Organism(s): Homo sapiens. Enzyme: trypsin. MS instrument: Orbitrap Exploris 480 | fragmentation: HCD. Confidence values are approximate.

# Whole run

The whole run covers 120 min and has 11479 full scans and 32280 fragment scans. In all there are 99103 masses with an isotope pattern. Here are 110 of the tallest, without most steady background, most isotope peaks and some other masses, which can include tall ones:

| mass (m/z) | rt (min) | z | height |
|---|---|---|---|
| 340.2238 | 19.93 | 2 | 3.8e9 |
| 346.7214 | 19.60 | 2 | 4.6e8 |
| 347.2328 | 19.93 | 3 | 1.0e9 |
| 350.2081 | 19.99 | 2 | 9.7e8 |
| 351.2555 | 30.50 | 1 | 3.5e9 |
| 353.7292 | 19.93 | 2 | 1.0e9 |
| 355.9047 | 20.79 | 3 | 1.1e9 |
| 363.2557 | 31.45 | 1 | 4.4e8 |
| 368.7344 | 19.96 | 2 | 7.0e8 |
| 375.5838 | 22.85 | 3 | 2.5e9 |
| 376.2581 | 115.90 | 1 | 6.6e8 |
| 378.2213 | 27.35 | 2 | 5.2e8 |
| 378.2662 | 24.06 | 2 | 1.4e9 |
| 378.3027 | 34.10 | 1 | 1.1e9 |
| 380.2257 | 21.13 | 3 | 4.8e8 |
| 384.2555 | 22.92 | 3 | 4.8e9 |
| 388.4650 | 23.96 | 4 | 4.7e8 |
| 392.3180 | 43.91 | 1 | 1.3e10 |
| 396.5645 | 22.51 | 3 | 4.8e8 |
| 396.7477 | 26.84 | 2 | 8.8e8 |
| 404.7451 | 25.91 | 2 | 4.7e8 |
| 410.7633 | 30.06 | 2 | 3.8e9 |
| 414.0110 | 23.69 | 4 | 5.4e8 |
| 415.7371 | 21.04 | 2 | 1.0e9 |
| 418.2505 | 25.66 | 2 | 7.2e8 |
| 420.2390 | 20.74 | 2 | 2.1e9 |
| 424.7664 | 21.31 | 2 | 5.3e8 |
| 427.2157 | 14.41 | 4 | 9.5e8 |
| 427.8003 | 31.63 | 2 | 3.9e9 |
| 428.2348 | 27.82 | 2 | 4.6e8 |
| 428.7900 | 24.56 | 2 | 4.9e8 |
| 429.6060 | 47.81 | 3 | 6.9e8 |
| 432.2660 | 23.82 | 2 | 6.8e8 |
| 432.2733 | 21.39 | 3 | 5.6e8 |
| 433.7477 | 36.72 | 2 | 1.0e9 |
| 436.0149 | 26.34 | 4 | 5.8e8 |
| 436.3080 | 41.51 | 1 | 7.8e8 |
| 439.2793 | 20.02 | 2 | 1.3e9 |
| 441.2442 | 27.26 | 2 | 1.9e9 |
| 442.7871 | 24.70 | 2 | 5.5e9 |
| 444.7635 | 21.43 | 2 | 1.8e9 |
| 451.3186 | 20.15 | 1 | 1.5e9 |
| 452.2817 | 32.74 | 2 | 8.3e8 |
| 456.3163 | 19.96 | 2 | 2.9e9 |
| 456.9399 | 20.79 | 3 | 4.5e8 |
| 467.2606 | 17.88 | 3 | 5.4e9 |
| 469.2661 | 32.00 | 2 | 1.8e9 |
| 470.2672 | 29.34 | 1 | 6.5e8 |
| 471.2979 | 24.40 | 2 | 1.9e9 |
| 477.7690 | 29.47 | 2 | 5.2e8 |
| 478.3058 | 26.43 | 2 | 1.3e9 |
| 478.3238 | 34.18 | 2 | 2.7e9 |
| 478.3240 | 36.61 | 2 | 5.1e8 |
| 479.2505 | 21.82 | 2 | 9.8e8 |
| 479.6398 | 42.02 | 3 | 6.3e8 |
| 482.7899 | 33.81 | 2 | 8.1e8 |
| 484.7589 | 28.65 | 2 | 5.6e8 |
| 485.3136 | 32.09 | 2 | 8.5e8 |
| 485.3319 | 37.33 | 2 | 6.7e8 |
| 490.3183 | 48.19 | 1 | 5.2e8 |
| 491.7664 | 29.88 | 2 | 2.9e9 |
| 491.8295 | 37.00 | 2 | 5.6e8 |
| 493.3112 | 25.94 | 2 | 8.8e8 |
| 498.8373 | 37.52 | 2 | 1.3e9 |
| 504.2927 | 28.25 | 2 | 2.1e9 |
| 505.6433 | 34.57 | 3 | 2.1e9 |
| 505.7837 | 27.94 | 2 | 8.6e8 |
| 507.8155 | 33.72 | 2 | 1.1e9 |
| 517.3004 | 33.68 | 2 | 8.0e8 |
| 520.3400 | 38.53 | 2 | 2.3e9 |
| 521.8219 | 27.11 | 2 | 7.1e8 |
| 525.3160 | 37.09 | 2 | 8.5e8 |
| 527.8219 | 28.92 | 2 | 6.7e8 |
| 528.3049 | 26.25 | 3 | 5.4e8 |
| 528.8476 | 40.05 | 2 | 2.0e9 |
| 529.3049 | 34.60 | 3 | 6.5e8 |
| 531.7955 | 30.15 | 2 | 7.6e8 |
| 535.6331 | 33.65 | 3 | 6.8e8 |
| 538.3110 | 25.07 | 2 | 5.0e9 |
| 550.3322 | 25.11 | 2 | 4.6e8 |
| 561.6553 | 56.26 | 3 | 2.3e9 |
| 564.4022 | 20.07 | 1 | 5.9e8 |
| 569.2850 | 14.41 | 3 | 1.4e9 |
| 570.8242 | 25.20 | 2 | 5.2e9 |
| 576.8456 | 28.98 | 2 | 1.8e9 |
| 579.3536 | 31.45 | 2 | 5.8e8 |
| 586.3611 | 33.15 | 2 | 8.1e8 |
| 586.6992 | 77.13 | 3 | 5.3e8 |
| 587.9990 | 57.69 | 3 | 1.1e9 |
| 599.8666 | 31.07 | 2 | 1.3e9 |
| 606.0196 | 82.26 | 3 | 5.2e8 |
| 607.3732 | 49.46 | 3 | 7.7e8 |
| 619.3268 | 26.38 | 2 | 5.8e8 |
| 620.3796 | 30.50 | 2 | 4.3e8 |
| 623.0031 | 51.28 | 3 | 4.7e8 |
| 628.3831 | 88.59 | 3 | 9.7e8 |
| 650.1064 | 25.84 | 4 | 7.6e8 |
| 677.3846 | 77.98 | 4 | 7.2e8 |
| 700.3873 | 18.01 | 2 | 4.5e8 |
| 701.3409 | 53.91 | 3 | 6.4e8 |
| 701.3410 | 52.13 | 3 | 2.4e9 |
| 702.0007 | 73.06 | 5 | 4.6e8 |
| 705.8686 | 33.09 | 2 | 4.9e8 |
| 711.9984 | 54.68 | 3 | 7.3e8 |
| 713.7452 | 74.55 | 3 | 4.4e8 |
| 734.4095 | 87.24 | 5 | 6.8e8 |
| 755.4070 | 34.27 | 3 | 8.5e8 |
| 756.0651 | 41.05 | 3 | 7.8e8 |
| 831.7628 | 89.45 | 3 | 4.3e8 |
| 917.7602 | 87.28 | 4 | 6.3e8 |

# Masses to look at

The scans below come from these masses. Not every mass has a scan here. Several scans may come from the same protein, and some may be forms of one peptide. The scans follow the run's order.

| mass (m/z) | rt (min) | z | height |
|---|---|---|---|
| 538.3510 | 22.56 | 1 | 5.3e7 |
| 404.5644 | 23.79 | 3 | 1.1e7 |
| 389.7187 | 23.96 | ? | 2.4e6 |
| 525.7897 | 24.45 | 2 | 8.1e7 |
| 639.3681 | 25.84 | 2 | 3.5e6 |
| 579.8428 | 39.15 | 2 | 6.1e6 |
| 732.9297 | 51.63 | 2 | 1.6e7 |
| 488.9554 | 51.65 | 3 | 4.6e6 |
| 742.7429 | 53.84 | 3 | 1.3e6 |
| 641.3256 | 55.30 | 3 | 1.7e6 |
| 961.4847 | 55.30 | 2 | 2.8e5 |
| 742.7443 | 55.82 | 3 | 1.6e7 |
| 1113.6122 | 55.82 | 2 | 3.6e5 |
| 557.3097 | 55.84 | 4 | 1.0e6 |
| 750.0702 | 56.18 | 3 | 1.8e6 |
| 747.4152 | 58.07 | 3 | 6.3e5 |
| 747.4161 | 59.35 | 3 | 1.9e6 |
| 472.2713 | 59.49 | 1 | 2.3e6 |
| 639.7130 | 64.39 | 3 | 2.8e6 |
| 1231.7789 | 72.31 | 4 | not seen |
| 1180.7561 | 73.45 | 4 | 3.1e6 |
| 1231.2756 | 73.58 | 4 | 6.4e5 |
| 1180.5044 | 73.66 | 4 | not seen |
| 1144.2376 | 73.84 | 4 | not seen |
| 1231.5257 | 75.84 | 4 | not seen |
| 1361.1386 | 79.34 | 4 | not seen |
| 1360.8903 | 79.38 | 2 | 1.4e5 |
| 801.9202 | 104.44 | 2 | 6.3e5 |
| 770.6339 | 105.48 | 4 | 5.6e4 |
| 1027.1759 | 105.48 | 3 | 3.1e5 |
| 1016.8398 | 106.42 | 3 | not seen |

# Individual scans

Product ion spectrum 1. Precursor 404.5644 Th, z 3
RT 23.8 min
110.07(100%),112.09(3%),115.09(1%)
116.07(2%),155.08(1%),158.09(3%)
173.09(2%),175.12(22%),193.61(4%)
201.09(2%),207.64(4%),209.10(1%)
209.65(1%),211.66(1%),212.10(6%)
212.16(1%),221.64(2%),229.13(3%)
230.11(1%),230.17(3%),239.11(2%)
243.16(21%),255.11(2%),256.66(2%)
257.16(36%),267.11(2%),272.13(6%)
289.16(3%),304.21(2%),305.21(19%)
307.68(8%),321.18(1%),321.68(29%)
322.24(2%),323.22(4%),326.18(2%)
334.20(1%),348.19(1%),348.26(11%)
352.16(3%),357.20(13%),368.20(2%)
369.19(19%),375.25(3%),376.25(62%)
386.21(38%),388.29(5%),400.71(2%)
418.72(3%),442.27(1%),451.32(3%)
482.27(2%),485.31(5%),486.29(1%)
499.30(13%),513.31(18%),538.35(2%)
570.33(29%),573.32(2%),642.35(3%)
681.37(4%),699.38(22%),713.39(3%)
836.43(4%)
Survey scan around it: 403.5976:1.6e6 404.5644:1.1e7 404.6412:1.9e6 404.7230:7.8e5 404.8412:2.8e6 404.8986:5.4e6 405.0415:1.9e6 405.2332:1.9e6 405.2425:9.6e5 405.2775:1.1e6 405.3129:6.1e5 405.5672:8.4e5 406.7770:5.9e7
Annotated peaks:
imm H: 110.07
imm R-NH3: 112.09
y1-NH3: 158.09
internal-EA-CO: 173.09
y1: 175.12
y3++: 193.61
internal-EA: 201.09
internal-PN: 212.10
internal-HE-CO: 239.11
b2++: 257.16
internal-HE: 267.11
y2-NH3: 272.13
y2: 289.16
tag ion: 305.21
b3++: 321.68
b4-H2O++: 348.19
a1: 348.26
b4++: 357.20
y3-H2O: 368.20
y3-NH3: 369.19
b1: 376.25
y3: 386.21
y7++: 418.72
y4-NH3: 482.27
a2: 485.31
y4: 499.30
b2: 513.31
y5: 570.33
b3: 642.35
y6-H2O: 681.37
y6: 699.38
b4: 713.39
y7: 836.43
Call: [+304.2071]-AHEALPNR (confidence 99%)
From: Immunoglobulin mu heavy chain (P0DOX6) (or a close relative)

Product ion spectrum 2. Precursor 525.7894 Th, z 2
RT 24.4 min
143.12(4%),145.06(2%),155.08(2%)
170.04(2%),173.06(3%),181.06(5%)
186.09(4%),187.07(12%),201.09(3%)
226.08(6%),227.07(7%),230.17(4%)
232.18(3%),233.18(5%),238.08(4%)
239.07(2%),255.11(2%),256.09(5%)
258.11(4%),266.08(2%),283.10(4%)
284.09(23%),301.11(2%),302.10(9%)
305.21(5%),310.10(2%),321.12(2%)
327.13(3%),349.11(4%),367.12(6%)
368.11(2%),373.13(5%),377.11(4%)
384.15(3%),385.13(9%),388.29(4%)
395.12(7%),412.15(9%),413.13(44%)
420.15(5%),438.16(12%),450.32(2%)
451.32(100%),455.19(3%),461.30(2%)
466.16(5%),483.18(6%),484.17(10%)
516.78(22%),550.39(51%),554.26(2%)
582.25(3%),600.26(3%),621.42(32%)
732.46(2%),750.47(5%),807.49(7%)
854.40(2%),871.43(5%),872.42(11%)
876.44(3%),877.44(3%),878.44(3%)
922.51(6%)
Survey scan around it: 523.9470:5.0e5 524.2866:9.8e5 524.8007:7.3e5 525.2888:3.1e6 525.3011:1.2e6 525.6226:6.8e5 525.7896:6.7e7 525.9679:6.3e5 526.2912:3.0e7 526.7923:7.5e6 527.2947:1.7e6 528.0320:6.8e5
Annotated peaks:
internal-ENG-H2O: 283.10
internal-ENG: 301.11
tag ion: 305.21
b3: 373.13
b4-H2O: 412.15
b4-NH3: 413.13
y1: 451.32
b5-H2O: 483.18
b5-NH3: 484.17
prec-H2O++: 516.78
y2: 550.39
b6-H2O: 582.25
b6: 600.26
y3: 621.42
Call: EENGAVK[+304.2071] (confidence 75%); or ENEGAVK[+304.2071] (confidence 15%)
The peaks leave doubt about the order of one residue pair.
From: Immunoglobulin mu heavy chain (P0DOX6), if the peptide is right

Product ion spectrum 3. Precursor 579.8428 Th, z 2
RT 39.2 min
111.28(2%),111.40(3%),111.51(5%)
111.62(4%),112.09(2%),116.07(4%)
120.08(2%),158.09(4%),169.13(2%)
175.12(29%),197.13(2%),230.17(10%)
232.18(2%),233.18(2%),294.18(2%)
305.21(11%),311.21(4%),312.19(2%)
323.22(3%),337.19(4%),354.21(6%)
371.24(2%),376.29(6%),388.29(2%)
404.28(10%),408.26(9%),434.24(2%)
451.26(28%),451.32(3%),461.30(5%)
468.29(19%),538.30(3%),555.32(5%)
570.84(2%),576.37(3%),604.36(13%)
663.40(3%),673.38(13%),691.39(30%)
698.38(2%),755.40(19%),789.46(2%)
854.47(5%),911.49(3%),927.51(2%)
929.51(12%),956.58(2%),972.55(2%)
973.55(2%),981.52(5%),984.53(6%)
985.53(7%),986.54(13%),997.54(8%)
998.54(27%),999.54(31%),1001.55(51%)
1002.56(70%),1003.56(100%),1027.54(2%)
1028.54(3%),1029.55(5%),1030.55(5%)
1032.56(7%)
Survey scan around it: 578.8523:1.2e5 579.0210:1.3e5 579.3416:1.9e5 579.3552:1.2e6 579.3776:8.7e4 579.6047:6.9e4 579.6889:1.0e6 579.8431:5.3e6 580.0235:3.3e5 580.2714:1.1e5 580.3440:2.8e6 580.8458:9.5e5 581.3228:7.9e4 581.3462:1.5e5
Annotated peaks:
imm R-NH3: 112.09
y1-NH3: 158.09
y1: 175.12
internal-PPV: 294.18
tag ion: 305.21
y3-NH3: 354.21
y3: 371.24
a1: 376.29
b1: 404.28
y4-NH3: 451.26
y4: 468.29
prec-H2O++: 570.84
a4: 663.40
b4-H2O: 673.38
b4: 691.39
y7: 755.40
Call: [+304.2071]-VEGTPPVR (confidence 50%); or [+304.2071]-VGETPPVR (confidence 5%); or anything else (confidence 45%)
The peaks leave doubt about the order of one residue pair.
From: Immunoglobulin superfamily DCC subclass member 3 (IGDCC3, Q8IVU1), if the peptide is right

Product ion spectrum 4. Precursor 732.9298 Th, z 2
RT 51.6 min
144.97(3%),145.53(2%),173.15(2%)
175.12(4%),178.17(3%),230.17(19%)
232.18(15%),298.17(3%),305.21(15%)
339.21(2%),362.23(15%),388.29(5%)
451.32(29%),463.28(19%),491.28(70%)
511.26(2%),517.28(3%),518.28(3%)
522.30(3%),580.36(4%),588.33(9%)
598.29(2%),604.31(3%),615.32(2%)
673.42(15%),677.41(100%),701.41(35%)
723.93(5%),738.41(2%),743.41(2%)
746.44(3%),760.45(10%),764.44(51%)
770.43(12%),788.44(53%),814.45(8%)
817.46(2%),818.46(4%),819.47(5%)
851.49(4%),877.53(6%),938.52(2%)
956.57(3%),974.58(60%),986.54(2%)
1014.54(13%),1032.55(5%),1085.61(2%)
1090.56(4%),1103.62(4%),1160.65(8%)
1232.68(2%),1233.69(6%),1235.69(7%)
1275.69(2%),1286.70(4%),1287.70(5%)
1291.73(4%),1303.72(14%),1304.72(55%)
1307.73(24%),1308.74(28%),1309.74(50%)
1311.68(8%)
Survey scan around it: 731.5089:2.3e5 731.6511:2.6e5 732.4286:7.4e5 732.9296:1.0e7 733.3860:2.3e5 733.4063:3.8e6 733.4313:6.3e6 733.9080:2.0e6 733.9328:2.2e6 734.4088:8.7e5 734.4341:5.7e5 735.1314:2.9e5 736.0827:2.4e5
Annotated peaks:
internal-PLS: 298.17
tag ion: 305.21
b1: 362.23
y1: 451.32
a2: 463.28
b2: 491.28
y2: 580.36
b3: 588.33
a4: 673.42
y3: 677.41
b4: 701.41
prec-H2O++: 723.93
y4-H2O: 746.44
a5: 760.45
y4: 764.44
b5-H2O: 770.43
b5: 788.44
y5: 877.53
y6-H2O: 956.57
y6: 974.58
a7: 986.54
b7: 1014.54
y7-H2O: 1085.61
y7: 1103.62
Call: [+304.2071]-GEPLSPEK[+304.2071] (confidence 98%)
From: Immunoglobulin mu heavy chain (P0DOX6)

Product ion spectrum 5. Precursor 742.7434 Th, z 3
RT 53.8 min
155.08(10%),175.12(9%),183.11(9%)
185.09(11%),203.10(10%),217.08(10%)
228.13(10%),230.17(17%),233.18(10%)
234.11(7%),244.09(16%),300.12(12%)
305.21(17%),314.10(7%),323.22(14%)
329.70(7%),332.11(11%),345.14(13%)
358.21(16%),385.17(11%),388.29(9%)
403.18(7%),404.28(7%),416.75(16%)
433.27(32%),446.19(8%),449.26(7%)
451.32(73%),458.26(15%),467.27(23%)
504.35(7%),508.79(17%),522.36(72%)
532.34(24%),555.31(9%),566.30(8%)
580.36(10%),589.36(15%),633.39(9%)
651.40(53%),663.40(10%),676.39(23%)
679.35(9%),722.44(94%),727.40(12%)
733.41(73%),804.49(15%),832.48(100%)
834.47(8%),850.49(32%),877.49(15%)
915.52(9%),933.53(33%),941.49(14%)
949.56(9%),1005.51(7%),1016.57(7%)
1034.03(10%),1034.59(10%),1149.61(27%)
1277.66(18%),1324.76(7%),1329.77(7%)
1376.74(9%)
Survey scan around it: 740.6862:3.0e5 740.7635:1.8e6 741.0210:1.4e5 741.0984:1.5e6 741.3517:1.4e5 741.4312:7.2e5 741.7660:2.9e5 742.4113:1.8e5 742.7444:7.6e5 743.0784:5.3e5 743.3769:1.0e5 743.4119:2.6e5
Annotated peaks:
internal-TT-H2O: 185.09
internal-TT: 203.10
internal-TD: 217.08
internal-QV: 228.13
internal-DQ: 244.09
tag ion: 305.21
internal-TDQ: 345.14
y5-H2O++: 416.75
b1: 433.27
internal-TTDQ: 446.19
y1: 451.32
a2: 504.35
y2: 522.36
b2: 532.34
b3: 589.36
y3-H2O: 633.39
y3: 651.40
b4: 676.39
y4: 722.44
b5: 733.41
a6: 804.49
b6: 832.48
y5: 850.49
b7-H2O: 915.52
b7: 933.53
y6: 949.56
b8-H2O: 1016.57
b9: 1149.61
b10: 1277.66
b11: 1376.74
Call: [+304.2071]-QVGSGVTTDQVQAEAK[+304.2071] (confidence 99%)
From: Immunoglobulin mu heavy chain (P0DOX6) (or a close relative)

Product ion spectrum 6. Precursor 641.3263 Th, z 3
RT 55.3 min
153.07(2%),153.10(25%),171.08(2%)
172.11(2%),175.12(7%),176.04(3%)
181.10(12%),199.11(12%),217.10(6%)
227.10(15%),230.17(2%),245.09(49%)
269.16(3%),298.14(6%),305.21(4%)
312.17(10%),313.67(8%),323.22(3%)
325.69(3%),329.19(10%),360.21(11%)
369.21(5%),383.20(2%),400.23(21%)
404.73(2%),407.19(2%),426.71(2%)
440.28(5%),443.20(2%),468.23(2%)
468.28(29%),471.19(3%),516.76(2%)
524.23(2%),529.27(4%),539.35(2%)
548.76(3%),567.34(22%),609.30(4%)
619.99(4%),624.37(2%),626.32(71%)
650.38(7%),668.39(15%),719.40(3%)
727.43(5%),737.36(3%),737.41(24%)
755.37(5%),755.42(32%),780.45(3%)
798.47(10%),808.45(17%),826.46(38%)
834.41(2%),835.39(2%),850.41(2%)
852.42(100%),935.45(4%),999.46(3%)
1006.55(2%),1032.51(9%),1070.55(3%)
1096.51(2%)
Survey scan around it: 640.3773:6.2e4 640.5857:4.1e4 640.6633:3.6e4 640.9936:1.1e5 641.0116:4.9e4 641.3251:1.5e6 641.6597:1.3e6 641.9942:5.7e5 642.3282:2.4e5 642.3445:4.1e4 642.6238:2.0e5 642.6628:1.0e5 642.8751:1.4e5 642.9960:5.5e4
Annotated peaks:
y1: 175.12
internal-PE-CO: 199.11
internal-PM[+15.9949]-CO: 217.10
internal-PE: 227.10
internal-PM[+15.9949]: 245.09
internal-PQ[+0.9840]A: 298.14
tag ion: 305.21
y3-NH3: 312.17
y6++: 313.67
y3: 329.19
y4-NH3: 383.20
y4: 400.23
y8++: 426.71
a1: 440.28
b1: 468.28
internal-PM[+15.9949]PE: 471.19
y10-CH4SO++: 516.76
internal-PEPQ[+0.9840]A: 524.23
y5: 529.27
a2: 539.35
y10++: 548.76
b2: 567.34
y6-NH3: 609.30
prec-CH4SO+++: 619.99
y6: 626.32
b3-H2O: 650.38
b3: 668.39
a4: 727.43
y7-H2O: 737.36
b4-H2O: 737.41
y7: 755.37
b4: 755.42
a5: 798.47
b5-H2O: 808.45
b5: 826.46
y8-H2O: 834.41
y8-NH3: 835.39
y8: 852.42
y9-CH4SO: 935.45
y9: 999.46
b7-CH4SO: 1006.55
y10-CH4SO: 1032.51
b7: 1070.55
y10: 1096.51
Call: [+304.2071]-YVTSAPM[+15.9949]PEPQ[+0.9840]APGR (confidence 95%); or [+304.2071]-YVTSAP[+15.9949]MPEPQ[+0.9840]APGR (confidence 5%)
Same sequence; the site is what is uncertain.
From: Immunoglobulin mu heavy chain (P0DOX6) (or a close relative)

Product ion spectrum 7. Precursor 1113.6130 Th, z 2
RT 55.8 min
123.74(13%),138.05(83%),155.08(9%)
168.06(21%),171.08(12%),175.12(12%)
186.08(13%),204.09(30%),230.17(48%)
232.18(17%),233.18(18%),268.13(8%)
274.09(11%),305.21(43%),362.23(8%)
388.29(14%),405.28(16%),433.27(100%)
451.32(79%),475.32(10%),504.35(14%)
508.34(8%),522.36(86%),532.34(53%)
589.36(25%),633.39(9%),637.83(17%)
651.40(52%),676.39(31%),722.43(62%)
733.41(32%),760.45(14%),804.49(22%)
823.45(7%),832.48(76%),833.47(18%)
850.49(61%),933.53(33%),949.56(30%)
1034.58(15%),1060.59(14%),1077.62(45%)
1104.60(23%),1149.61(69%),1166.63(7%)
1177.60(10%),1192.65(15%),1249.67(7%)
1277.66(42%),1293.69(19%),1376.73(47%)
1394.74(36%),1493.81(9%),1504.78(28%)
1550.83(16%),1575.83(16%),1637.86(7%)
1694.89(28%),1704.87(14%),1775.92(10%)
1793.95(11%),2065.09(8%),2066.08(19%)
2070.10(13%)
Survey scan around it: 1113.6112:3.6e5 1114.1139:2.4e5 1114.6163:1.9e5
The same neutral mass as scan 5, in a different charge state, but 2 min later. Recurring here: scan 5's b10, b11, y1, y2, y3, y4, y5 and y6.
Annotated peaks:
tag ion: 305.21
a1: 405.28
b1: 433.27
y1: 451.32
a2: 504.35
y2: 522.36
b2: 532.34
b3: 589.36
y3-H2O: 633.39
y3: 651.40
b4: 676.39
y4: 722.43
b5: 733.41
a6: 804.49
b6: 832.48
y5-NH3: 833.47
y5: 850.49
b7: 933.53
y6: 949.56
b8: 1034.58
y7-NH3: 1060.59
y7: 1077.62
prec-H2O++: 1104.60
b9: 1149.61
y8: 1192.65
a10: 1249.67
b10: 1277.66
y9: 1293.69
b11: 1376.73
y10: 1394.74
y11: 1493.81
b12: 1504.78
y12: 1550.83
b13: 1575.83
y13: 1637.86
y14: 1694.89
b14: 1704.87
b15: 1775.92
y15: 1793.95
Call: [+304.2071]-QVGSGVTTDQVQAEAK[+304.2071] (confidence 99%)
From: Immunoglobulin mu heavy chain (P0DOX6) (or a close relative)

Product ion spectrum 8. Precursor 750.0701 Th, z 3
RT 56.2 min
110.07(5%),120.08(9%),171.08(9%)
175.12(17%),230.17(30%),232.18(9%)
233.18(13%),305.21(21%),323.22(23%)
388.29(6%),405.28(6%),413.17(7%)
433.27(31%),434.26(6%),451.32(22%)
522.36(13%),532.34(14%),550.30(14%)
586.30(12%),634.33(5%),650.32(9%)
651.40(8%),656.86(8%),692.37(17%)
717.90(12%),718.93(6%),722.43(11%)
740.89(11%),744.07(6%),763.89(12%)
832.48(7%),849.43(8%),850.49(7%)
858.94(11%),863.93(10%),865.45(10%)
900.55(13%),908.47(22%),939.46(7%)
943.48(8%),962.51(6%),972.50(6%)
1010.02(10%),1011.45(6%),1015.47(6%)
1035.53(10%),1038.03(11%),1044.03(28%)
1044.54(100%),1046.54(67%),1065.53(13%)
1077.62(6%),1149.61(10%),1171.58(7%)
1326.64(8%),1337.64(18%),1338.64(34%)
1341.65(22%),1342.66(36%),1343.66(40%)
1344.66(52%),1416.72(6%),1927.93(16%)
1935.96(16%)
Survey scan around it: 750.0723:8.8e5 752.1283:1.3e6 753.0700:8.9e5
Against scan 7, this peptide measures about 21.98 Da heavier. Recurring here: that scan's b2, b6, y1, y2, y3, y4, y5 and y7. Moved by the same mass: scan 7's b9 to 1171.58, y10 to 1416.72.
Annotated peaks:
tag ion: 305.21
a1: 405.28
b1: 433.27
y1: 451.32
y2: 522.36
b2: 532.34
y3: 651.40
y4: 722.43
prec-H2O+++: 744.07
b6: 832.48
y5: 850.49
y14++: 858.94
y15++: 908.47
y7: 1077.62
b9: 1171.58
y10: 1416.72
Call: [+304.2071]-QVGSGVTTDQVQAEAK[+304.2071] with a sodium ion in place of a proton (+21.982 Da) (unlocalised) (confidence 90%)
From: Immunoglobulin mu heavy chain (P0DOX6) (or a close relative)

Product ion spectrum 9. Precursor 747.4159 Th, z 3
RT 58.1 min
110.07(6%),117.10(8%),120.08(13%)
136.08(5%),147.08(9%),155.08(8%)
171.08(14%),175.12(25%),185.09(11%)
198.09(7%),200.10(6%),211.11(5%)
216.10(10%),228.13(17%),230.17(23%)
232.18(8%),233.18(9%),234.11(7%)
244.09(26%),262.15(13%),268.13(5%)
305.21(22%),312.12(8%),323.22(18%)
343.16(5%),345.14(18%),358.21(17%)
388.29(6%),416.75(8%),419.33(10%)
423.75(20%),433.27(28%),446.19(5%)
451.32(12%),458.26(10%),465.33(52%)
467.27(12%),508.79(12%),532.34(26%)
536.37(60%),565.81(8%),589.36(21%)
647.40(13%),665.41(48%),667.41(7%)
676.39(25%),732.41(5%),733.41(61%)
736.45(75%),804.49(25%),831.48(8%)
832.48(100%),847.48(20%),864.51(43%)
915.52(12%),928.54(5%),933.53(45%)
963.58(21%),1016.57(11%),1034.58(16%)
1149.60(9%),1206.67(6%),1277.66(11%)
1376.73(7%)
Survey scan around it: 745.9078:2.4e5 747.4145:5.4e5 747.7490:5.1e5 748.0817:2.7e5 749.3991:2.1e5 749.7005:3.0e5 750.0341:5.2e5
Annotated peaks: no assignments
Call: no confident match

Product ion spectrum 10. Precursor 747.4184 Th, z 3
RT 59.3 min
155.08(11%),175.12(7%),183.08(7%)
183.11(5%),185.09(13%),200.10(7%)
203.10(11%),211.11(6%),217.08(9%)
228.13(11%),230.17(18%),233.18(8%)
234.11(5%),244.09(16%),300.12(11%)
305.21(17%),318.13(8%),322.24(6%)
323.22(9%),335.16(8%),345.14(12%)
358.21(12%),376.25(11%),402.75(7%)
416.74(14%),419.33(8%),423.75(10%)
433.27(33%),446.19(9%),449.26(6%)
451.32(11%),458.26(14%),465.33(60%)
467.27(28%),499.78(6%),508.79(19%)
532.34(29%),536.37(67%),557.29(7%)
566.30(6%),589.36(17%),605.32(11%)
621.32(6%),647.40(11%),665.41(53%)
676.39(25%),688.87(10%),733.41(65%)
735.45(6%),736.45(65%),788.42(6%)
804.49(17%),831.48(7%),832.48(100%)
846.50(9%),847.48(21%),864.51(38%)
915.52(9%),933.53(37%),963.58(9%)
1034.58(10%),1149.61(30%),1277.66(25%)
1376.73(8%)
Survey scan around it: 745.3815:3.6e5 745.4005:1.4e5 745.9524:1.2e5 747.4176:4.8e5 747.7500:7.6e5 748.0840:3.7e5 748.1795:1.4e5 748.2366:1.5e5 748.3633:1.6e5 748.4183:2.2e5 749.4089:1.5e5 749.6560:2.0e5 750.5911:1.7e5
Annotated peaks: no assignments
Call: no reliable match

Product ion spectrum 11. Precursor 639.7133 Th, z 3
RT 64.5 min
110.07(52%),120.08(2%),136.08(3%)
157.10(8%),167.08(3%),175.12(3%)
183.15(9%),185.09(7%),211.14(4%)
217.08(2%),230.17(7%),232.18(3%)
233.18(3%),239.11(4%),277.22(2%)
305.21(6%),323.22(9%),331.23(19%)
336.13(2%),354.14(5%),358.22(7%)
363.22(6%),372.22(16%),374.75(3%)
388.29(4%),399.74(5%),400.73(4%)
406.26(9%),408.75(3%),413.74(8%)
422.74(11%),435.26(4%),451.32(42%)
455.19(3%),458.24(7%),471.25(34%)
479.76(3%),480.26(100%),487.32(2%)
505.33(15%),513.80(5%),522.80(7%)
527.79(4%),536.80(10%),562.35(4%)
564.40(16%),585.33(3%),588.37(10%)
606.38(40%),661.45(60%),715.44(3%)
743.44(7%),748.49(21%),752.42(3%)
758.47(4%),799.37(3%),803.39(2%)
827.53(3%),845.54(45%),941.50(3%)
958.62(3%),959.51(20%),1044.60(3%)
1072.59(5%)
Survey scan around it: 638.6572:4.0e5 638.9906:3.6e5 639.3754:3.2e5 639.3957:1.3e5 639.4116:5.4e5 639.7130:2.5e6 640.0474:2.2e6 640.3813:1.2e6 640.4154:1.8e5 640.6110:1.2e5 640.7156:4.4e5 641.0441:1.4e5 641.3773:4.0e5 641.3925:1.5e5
Annotated peaks:
imm H: 110.07
internal-PS-CO: 157.10
internal-PS-H2O: 167.08
internal-LP-CO: 183.15
internal-PS: 185.09
internal-LP: 211.14
internal-TD: 217.08
internal-TH: 239.11
tag ion: 305.21
y3++: 331.23
internal-HTD-H2O: 336.13
internal-HTD: 354.14
b4-H2O++: 363.22
b4++: 372.22
y4++: 374.75
b1: 406.26
b5-H2O++: 413.74
b5++: 422.74
y1: 451.32
internal-THTD: 455.19
b6-H2O++: 471.25
b6++: 480.26
b2-H2O: 487.32
b2: 505.33
b7-H2O++: 527.79
b7++: 536.80
y2: 564.40
b8++: 585.33
b3-H2O: 588.37
b3: 606.38
y3: 661.45
a4: 715.44
b4: 743.44
y4: 748.49
y5-H2O: 827.53
y5: 845.54
b6-H2O: 941.50
y6: 958.62
b6: 959.51
a7: 1044.60
b7: 1072.59
Call: [+304.2071]-TVTHTDLPSPLK[+304.2071] (confidence 99%)
From: Immunoglobulin mu heavy chain (P0DOX6) (or a close relative)

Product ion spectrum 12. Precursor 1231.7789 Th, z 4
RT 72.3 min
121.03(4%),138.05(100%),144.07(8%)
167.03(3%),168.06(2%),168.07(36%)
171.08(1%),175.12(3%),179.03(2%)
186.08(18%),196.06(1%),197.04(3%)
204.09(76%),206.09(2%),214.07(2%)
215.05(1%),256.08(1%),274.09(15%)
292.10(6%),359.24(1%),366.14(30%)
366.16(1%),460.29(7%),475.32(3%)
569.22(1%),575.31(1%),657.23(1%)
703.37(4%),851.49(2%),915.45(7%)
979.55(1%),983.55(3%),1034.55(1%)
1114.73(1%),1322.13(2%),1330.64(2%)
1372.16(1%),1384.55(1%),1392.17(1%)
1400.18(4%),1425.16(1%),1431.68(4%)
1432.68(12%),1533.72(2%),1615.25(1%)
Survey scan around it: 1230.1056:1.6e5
Annotated peaks: no assignments
Call: no reliable match

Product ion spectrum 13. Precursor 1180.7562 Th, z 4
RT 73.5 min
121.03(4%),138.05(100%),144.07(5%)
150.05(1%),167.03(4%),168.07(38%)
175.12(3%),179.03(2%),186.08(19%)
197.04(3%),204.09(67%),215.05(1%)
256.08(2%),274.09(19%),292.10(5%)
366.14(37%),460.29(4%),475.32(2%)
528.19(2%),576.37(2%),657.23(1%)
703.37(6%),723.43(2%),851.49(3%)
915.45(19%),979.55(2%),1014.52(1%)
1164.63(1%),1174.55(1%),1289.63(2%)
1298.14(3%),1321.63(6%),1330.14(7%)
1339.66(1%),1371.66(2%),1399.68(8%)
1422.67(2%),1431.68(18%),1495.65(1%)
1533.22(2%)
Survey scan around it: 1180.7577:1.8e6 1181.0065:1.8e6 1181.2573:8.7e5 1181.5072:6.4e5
Annotated peaks:
HexNAc fragment: 138.05
HexNAc fragment: 144.07
HexNAc-2H2O: 168.07
y1: 175.12
HexNAc-H2O: 186.08
HexNAc: 204.09
HexHexNAc: 366.14
y4: 460.29
b2: 475.32
Hex2HexNAc: 528.19
b3: 576.37
y6: 703.37
b4: 723.43
b5: 851.49
y8: 915.45
b6: 979.55
y9: 1014.52
b8: 1164.63
y10: 1174.55
Y0++: 1330.14
Y1++: 1431.68
y13: 1495.65
Y2++: 1533.22
Call: [+304.2071]-GLTFQQNASSM[+15.9949]C[+57.0215]VPDQDTAIR plus an N-glycan near 2061 Da; its composition is open (confidence 90%)
From: Immunoglobulin mu heavy chain (P0DOX6) (or a close relative)

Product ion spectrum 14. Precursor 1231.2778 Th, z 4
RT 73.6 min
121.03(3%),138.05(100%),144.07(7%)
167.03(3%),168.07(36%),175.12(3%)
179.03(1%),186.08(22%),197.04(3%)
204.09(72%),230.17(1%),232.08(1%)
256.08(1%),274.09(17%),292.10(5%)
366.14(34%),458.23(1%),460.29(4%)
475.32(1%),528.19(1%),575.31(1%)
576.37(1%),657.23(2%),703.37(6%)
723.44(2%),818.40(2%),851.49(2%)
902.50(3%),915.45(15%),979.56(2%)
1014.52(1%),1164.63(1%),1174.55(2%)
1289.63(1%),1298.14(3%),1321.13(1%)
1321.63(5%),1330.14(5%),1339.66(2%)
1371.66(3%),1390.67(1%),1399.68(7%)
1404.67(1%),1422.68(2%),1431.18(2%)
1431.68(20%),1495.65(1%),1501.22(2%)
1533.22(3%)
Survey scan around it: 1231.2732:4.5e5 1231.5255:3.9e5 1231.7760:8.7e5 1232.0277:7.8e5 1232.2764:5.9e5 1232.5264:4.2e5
Annotated peaks:
HexNAc fragment: 138.05
HexNAc fragment: 144.07
HexNAc-2H2O: 168.07
y1: 175.12
HexNAc-H2O: 186.08
HexNAc: 204.09
NeuAc-H2O: 274.09
NeuAc: 292.10
HexHexNAc: 366.14
y8++: 458.23
y4: 460.29
b2: 475.32
Hex2HexNAc: 528.19
y5: 575.31
b3: 576.37
HexHexNAcNeuAc: 657.23
y6: 703.37
b4: 723.44
y7: 818.40
b5: 851.49
y8: 915.45
b6: 979.56
y9: 1014.52
b8: 1164.63
y10: 1174.55
Y0++: 1330.14
Y1++: 1431.68
y13: 1495.65
Y2++: 1533.22
Call: [+304.2071]-GLTFQQNASSM[+15.9949]C[+57.0215]VPDQDTAIR carrying about 2263 Da of N-glycan of unsettled composition (confidence 90%)
From: Immunoglobulin mu heavy chain (P0DOX6) (or a close relative)

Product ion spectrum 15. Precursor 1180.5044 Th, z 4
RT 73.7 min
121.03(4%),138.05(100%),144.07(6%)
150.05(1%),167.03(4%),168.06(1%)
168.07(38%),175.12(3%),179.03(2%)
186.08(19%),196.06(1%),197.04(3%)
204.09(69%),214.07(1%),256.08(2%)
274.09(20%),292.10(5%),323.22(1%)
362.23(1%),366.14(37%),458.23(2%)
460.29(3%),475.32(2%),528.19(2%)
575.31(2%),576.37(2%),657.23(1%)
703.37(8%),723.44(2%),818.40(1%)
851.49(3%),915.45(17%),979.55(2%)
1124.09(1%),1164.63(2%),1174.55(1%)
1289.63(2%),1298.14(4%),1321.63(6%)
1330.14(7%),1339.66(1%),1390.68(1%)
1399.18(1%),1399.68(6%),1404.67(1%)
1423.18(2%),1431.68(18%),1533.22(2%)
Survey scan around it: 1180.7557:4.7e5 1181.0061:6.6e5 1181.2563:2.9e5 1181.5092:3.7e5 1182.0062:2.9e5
Annotated peaks:
HexNAc fragment: 138.05
HexNAc fragment: 144.07
HexNAc-2H2O: 168.07
y1: 175.12
HexNAc-H2O: 186.08
HexNAc: 204.09
NeuAc-H2O: 274.09
NeuAc: 292.10
b1: 362.23
HexHexNAc: 366.14
y8++: 458.23
y4: 460.29
b2: 475.32
Hex2HexNAc: 528.19
y5: 575.31
b3: 576.37
HexHexNAcNeuAc: 657.23
y6: 703.37
b4: 723.44
y7: 818.40
b5: 851.49
y8: 915.45
b6: 979.55
b8: 1164.63
y10: 1174.55
Y0++: 1330.14
Y1++: 1431.68
Y2++: 1533.22
Call: [+304.2071]-GLTFQQNASSM[+15.9949]C[+57.0215]VPDQDTAIR with an N-glycan of about 2060 Da, composition not settled (confidence 90%)
From: Immunoglobulin mu heavy chain (P0DOX6) (or a close relative)

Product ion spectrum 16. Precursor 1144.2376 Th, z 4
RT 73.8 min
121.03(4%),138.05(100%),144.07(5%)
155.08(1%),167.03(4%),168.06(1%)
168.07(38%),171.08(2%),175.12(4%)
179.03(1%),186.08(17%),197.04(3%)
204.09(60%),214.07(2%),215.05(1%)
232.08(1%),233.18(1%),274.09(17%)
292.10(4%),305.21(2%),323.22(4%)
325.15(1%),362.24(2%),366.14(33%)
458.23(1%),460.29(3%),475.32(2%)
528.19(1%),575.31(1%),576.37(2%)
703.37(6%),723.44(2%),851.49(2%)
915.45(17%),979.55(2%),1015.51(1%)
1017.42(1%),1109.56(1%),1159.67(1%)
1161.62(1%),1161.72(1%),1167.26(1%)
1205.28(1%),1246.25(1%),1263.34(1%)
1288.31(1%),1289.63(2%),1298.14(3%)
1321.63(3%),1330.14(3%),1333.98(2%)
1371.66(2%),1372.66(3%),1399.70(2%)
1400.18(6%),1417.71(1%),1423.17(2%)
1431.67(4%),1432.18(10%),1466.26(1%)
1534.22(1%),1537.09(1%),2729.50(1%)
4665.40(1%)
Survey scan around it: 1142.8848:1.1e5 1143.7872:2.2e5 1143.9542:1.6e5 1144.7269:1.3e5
Annotated peaks:
HexNAc fragment: 138.05
HexNAc fragment: 144.07
HexNAc-2H2O: 168.07
y1: 175.12
HexNAc-H2O: 186.08
HexNAc: 204.09
NeuAc-H2O: 274.09
NeuAc: 292.10
tag ion: 305.21
b1: 362.24
HexHexNAc: 366.14
y8++: 458.23
y4: 460.29
b2: 475.32
Hex2HexNAc: 528.19
y5: 575.31
b3: 576.37
y6: 703.37
b4: 723.44
b5: 851.49
y8: 915.45
b6: 979.55
Y0++: 1330.14
Y1++: 1431.67
Y1++ 13C: 1432.18
Call: [+304.2071]-GLTFQQN[+1913.6770]ASSM[+15.9949]C[+57.0215]VPDQDTAIR at M+1 (confidence 90%)
From: Immunoglobulin mu heavy chain (P0DOX6) (or a close relative)

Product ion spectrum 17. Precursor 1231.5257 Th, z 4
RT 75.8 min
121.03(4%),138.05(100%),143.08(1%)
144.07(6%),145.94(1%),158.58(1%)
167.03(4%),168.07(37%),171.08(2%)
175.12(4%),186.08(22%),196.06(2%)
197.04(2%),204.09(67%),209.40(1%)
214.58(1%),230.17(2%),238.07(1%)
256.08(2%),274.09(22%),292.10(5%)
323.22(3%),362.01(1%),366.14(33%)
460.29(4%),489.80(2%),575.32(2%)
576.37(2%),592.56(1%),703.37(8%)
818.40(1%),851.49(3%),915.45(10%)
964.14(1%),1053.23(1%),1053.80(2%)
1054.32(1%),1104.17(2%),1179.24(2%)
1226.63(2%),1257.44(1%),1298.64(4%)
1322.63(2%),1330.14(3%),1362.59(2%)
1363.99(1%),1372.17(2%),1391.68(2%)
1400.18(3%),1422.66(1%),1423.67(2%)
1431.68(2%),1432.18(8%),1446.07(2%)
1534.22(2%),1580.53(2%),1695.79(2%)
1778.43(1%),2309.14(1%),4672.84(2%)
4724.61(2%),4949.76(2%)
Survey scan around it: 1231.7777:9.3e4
Annotated peaks:
HexNAc fragment: 138.05
HexNAc fragment: 144.07
HexNAc-2H2O: 168.07
y1: 175.12
HexNAc-H2O: 186.08
HexNAc: 204.09
HexHexNAc: 366.14
y4: 460.29
y5: 575.32
b3: 576.37
y6: 703.37
y7: 818.40
b5: 851.49
y8: 915.45
Y0++: 1330.14
Y1++: 1431.68
Call: [+304.2071]-GLTFQQNASSM[+15.9949]C[+57.0215]VPDQDTAIR with an N-glycan of about 2264 Da, composition not settled (confidence 90%)
From: Immunoglobulin mu heavy chain (P0DOX6) (or a close relative)

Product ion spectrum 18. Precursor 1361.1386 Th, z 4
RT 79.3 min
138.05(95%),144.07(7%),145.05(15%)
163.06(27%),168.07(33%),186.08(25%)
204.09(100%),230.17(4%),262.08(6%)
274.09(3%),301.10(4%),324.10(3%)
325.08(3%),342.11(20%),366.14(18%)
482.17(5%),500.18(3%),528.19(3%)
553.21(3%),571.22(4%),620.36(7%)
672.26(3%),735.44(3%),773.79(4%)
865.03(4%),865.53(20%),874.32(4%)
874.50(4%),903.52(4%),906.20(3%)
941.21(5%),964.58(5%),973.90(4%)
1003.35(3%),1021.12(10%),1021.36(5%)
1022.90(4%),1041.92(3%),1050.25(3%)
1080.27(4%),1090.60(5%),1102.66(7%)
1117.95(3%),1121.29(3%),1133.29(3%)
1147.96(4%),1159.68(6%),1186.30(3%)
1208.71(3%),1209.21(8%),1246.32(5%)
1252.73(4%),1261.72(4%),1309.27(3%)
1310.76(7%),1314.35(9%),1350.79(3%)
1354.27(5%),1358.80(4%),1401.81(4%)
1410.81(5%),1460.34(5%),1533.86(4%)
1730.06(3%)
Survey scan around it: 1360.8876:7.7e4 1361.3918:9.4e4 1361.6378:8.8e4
Annotated peaks: no assignments
Call: unidentified

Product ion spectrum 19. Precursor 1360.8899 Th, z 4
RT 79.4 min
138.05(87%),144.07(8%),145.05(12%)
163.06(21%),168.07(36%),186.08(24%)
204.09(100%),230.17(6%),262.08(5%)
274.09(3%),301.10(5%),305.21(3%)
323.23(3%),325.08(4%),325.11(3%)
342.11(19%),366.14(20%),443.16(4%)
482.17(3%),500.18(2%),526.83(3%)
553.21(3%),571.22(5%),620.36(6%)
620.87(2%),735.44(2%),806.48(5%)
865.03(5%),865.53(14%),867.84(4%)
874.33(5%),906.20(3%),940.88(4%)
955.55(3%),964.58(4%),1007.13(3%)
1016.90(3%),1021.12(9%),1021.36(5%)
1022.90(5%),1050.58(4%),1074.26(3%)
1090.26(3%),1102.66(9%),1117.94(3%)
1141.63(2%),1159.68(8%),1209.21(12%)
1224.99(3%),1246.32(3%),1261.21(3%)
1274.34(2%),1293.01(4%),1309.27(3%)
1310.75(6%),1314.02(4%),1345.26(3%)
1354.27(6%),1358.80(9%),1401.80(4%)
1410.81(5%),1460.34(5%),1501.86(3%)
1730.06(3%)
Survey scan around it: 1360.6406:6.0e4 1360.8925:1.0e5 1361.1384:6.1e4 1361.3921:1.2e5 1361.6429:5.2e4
Annotated peaks:
HexNAc fragment: 138.05
HexNAc fragment: 144.07
HexNAc-2H2O: 168.07
HexNAc-H2O: 186.08
HexNAc: 204.09
internal-TC[+57.0215]: 262.08
tag ion: 305.21
y2: 342.11
HexHexNAc: 366.14
y3: 443.16
y4-H2O: 482.17
y4: 500.18
b4++: 526.83
y5-H2O: 553.21
y5: 571.22
b3: 620.36
b6++: 620.87
b12+++: 735.44
b14+++: 806.48
b8++: 865.53
y8: 874.33
b17+++: 906.20
b10++: 964.58
b11++: 1021.12
y9: 1021.36
b12++: 1102.66
b13++: 1159.68
b14++: 1209.21
Y0+++: 1246.32
b16++: 1309.27
Y1+++: 1314.02
b17++: 1358.80
b8: 1730.06
Call: [+304.2071]-TVDK[+304.2071]STGK[+304.2071]PTLYN[+1702.5813]VSLVM[+15.9949]SDTAGTC[+57.0215]Y at M+1 (confidence 90%)
From: Immunoglobulin mu heavy chain (P0DOX6)

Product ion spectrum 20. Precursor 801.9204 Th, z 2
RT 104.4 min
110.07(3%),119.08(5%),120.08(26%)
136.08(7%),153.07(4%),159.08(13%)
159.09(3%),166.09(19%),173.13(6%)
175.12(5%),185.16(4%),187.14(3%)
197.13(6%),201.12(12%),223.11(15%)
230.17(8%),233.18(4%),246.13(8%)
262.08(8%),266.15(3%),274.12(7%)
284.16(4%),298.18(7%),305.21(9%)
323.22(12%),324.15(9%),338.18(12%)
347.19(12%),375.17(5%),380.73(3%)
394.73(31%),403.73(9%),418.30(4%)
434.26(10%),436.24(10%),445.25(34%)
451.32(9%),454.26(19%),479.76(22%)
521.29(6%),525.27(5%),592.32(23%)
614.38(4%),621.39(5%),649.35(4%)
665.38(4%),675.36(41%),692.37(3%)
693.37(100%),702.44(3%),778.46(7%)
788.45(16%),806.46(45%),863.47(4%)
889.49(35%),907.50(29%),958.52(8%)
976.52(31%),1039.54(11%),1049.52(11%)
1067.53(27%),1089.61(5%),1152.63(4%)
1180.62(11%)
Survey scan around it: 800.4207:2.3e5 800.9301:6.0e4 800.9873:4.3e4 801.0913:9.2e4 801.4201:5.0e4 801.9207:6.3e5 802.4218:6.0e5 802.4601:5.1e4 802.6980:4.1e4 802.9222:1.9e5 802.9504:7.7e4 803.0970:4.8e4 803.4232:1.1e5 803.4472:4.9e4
Annotated peaks:
imm F: 120.08
internal-SA: 159.08
y1: 166.09
internal-VT-CO: 173.13
internal-VT: 201.12
y2: 223.11
internal-C[+57.0215]L-CO: 246.13
internal-TC[+57.0215]: 262.08
internal-C[+57.0215]L: 274.12
tag ion: 305.21
y3: 324.15
internal-ITC[+57.0215]: 375.17
b1: 434.26
b2: 521.29
b3: 592.32
a4: 665.38
b4-H2O: 675.36
b4: 693.37
a5: 778.46
b5-H2O: 788.45
b5: 806.46
b6-H2O: 889.49
b6: 907.50
a7: 1039.54
b7-H2O: 1049.52
b7: 1067.53
a8: 1152.63
b8: 1180.62
Call: [+304.2071]-ESATITC[+57.0215]LVTGF (confidence 99%)
From: Immunoglobulin mu heavy chain (P0DOX6) (or a close relative)

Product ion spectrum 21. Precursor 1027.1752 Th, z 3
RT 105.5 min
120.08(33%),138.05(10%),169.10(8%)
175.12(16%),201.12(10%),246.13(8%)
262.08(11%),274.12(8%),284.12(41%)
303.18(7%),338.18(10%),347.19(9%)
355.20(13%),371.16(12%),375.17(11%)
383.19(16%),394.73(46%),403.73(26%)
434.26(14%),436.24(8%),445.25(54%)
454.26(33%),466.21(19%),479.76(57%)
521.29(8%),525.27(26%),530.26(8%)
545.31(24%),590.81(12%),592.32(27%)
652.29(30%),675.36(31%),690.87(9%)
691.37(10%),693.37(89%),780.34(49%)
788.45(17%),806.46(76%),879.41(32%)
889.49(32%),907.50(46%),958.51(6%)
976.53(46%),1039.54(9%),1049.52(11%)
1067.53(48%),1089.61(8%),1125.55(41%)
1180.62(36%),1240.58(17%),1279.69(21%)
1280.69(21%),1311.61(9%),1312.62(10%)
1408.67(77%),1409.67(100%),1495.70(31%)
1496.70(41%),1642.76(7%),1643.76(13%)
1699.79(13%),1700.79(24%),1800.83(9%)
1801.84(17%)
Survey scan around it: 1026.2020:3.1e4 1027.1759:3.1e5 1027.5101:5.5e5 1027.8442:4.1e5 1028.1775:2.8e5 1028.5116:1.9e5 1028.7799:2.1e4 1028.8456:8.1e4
Against scan 20, this peptide measures about 1476.68 Da heavier. The peaks in common include that scan's b1, b2, b3, b4, b5, b6, b7 and b8. Moved by the same mass: scan 20's y1 to 1642.76 (y13 here), y2 to 1699.79 (y14 here), y3 to 1800.83 (y15 here).
Annotated peaks:
imm F: 120.08
internal-PA: 169.10
y1: 175.12
internal-VT: 201.12
internal-C[+57.0215]L-CO: 246.13
internal-TC[+57.0215]: 262.08
internal-C[+57.0215]L: 274.12
internal-PAD: 284.12
y2: 303.18
internal-SPAD: 371.16
internal-ITC[+57.0215]: 375.17
internal-PADV: 383.19
b1: 434.26
y3: 466.21
b2: 521.29
internal-PADVF: 530.26
b3: 592.32
y4: 652.29
b4-H2O: 675.36
b4: 693.37
y5: 780.34
b5-H2O: 788.45
b5: 806.46
y6: 879.41
b6-H2O: 889.49
b6: 907.50
a7: 1039.54
b7-H2O: 1049.52
b7: 1067.53
y8: 1125.55
b8: 1180.62
y9: 1240.58
b9: 1279.69
b9 13C: 1280.69
y10: 1311.61
y10 13C: 1312.62
y11: 1408.67
y11 13C: 1409.67
y12: 1495.70
y12 13C: 1496.70
y13: 1642.76
y13 13C: 1643.76
y14: 1699.79
y14 13C: 1700.79
y15: 1800.83
y15 13C: 1801.84
Call: [+304.2071]-ESATITC[+57.0215]LVTGFSPADVFVQWM[+31.9898]QR (confidence 85%); or anything else (confidence 15%)
From: Immunoglobulin mu heavy chain (P0DOX6) (or a close relative)

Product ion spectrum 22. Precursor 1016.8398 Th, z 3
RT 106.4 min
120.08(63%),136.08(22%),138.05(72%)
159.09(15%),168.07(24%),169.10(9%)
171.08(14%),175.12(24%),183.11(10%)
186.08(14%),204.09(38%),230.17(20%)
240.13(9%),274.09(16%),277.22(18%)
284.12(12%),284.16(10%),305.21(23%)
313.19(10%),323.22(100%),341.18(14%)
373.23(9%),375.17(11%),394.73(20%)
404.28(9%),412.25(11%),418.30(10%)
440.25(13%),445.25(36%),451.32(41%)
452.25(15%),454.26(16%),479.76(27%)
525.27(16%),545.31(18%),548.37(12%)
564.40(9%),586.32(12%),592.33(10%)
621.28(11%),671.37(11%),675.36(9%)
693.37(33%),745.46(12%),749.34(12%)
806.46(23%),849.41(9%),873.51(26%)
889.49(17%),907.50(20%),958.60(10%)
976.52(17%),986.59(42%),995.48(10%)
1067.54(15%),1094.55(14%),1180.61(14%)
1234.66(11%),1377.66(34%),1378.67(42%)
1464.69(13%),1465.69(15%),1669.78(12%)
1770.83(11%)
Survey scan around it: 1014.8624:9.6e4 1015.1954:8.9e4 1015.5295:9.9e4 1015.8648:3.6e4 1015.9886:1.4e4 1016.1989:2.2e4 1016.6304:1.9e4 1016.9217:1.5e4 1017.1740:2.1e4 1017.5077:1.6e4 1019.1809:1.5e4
Relative to scan 21, the neutral mass is about 31.01 Da lighter. Recurring here: scan 21's b3, b4, b5, b6, b7, b8 and y1. Moved by the same mass: scan 21's y4 to 621.28, y5 to 749.34, y8 to 1094.55, y11 to 1377.66, y12 to 1464.69.
Annotated peaks:
imm F: 120.08
imm W: 159.09
y1: 175.12
internal-PAD: 284.12
tag ion: 305.21
internal-ITC[+57.0215]: 375.17
b3: 592.33
y4: 621.28
b4-H2O: 675.36
b4: 693.37
y5: 749.34
b5: 806.46
b6-H2O: 889.49
b6: 907.50
y7: 995.48
b7: 1067.54
y8: 1094.55
b8: 1180.61
y11: 1377.66
y11 13C: 1378.67
y12: 1464.69
y12 13C: 1465.69
Call: [+304.2071]-ESATITC[+57.0215]LVTGFSPADVFVQWMQ[+0.9840]R (confidence 95%)
From: Immunoglobulin mu heavy chain (P0DOX6) (or a close relative)

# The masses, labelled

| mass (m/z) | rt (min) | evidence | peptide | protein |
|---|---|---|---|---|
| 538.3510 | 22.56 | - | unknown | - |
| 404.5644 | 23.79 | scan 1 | [+304.2071]-AHEALPNR | Immunoglobulin mu heavy chain (P0DOX6) (or a close relative) |
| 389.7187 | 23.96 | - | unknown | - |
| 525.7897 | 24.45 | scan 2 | EENGAVK[+304.2071] (uncertain) | Immunoglobulin mu heavy chain (P0DOX6), if the peptide is right |
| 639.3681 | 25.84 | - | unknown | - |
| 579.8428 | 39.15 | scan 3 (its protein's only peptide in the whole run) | [+304.2071]-VEGTPPVR (uncertain) | IGDCC3, if the peptide is right (rests on one peptide) |
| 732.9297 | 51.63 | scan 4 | [+304.2071]-GEPLSPEK[+304.2071] | Immunoglobulin mu heavy chain (P0DOX6) |
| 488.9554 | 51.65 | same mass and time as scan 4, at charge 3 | [+304.2071]-GEPLSPEK[+304.2071] | Immunoglobulin mu heavy chain (P0DOX6) |
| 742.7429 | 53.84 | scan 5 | [+304.2071]-QVGSGVTTDQVQAEAK[+304.2071] | Immunoglobulin mu heavy chain (P0DOX6) (or a close relative) |
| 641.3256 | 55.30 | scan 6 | [+304.2071]-YVTSAPM[+15.9949]PEPQ[+0.9840]APGR (site uncertain) | Immunoglobulin mu heavy chain (P0DOX6) (or a close relative) |
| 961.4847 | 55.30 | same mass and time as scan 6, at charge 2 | [+304.2071]-YVTSAPM[+15.9949]PEPQ[+0.9840]APGR (site uncertain) | Immunoglobulin mu heavy chain (P0DOX6) (or a close relative) |
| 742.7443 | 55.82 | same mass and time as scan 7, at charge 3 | [+304.2071]-QVGSGVTTDQVQAEAK[+304.2071] | Immunoglobulin mu heavy chain (P0DOX6) (or a close relative) |
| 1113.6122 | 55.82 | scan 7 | [+304.2071]-QVGSGVTTDQVQAEAK[+304.2071] | Immunoglobulin mu heavy chain (P0DOX6) (or a close relative) |
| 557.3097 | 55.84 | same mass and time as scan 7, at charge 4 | [+304.2071]-QVGSGVTTDQVQAEAK[+304.2071] | Immunoglobulin mu heavy chain (P0DOX6) (or a close relative) |
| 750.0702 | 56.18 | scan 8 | [+304.2071]-QVGSGVTTDQVQAEAK[+304.2071] with a sodium ion in place of a proton (+21.982 Da); the site is not settled | Immunoglobulin mu heavy chain (P0DOX6) (or a close relative) |
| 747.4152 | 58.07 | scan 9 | unknown | - |
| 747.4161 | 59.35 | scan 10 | unknown | - |
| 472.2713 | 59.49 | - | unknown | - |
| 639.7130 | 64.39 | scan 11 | [+304.2071]-TVTHTDLPSPLK[+304.2071] | Immunoglobulin mu heavy chain (P0DOX6) (or a close relative) |
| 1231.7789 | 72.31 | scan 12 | unknown | - |
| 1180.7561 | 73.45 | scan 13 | [+304.2071]-GLTFQQNASSM[+15.9949]C[+57.0215]VPDQDTAIR plus an N-glycan near 2061 Da; its composition is open | Immunoglobulin mu heavy chain (P0DOX6) (or a close relative) |
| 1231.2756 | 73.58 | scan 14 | [+304.2071]-GLTFQQNASSM[+15.9949]C[+57.0215]VPDQDTAIR with an N-glycan of about 2263 Da, composition not settled | Immunoglobulin mu heavy chain (P0DOX6) (or a close relative) |
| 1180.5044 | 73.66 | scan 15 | [+304.2071]-GLTFQQNASSM[+15.9949]C[+57.0215]VPDQDTAIR plus an N-glycan near 2060 Da; its composition is open | Immunoglobulin mu heavy chain (P0DOX6) (or a close relative) |
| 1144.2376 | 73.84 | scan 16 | [+304.2071]-GLTFQQN[+1913.6770]ASSM[+15.9949]C[+57.0215]VPDQDTAIR at M+1 | Immunoglobulin mu heavy chain (P0DOX6) (or a close relative) |
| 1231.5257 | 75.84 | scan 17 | [+304.2071]-GLTFQQNASSM[+15.9949]C[+57.0215]VPDQDTAIR carrying about 2264 Da of N-glycan of unsettled composition | Immunoglobulin mu heavy chain (P0DOX6) (or a close relative) |
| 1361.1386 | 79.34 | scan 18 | unknown | - |
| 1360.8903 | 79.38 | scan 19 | [+304.2071]-TVDK[+304.2071]STGK[+304.2071]PTLYN[+1702.5813]VSLVM[+15.9949]SDTAGTC[+57.0215]Y at M+1 | Immunoglobulin mu heavy chain (P0DOX6) |
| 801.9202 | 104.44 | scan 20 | [+304.2071]-ESATITC[+57.0215]LVTGF | Immunoglobulin mu heavy chain (P0DOX6) (or a close relative) |
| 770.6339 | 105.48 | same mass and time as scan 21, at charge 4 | [+304.2071]-ESATITC[+57.0215]LVTGFSPADVFVQWM[+31.9898]QR | Immunoglobulin mu heavy chain (P0DOX6) (or a close relative) |
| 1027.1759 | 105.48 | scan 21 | [+304.2071]-ESATITC[+57.0215]LVTGFSPADVFVQWM[+31.9898]QR | Immunoglobulin mu heavy chain (P0DOX6) (or a close relative) |
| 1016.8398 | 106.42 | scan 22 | [+304.2071]-ESATITC[+57.0215]LVTGFSPADVFVQWMQ[+0.9840]R | Immunoglobulin mu heavy chain (P0DOX6) (or a close relative) |

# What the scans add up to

- Scans 1, 4, 5, 6, 7, 8, 11, 13, 14, 15, 16, 17, 19, 20, 21 and 22: 9 peptides of Immunoglobulin mu heavy chain (P0DOX6). These scans cover residues 277-292, 326-346, 427-438, 468-514, 539-546 and 551-576 of its 576 residues. 7 of the peptides could also come from a close relative. Scan 2 may belong here too.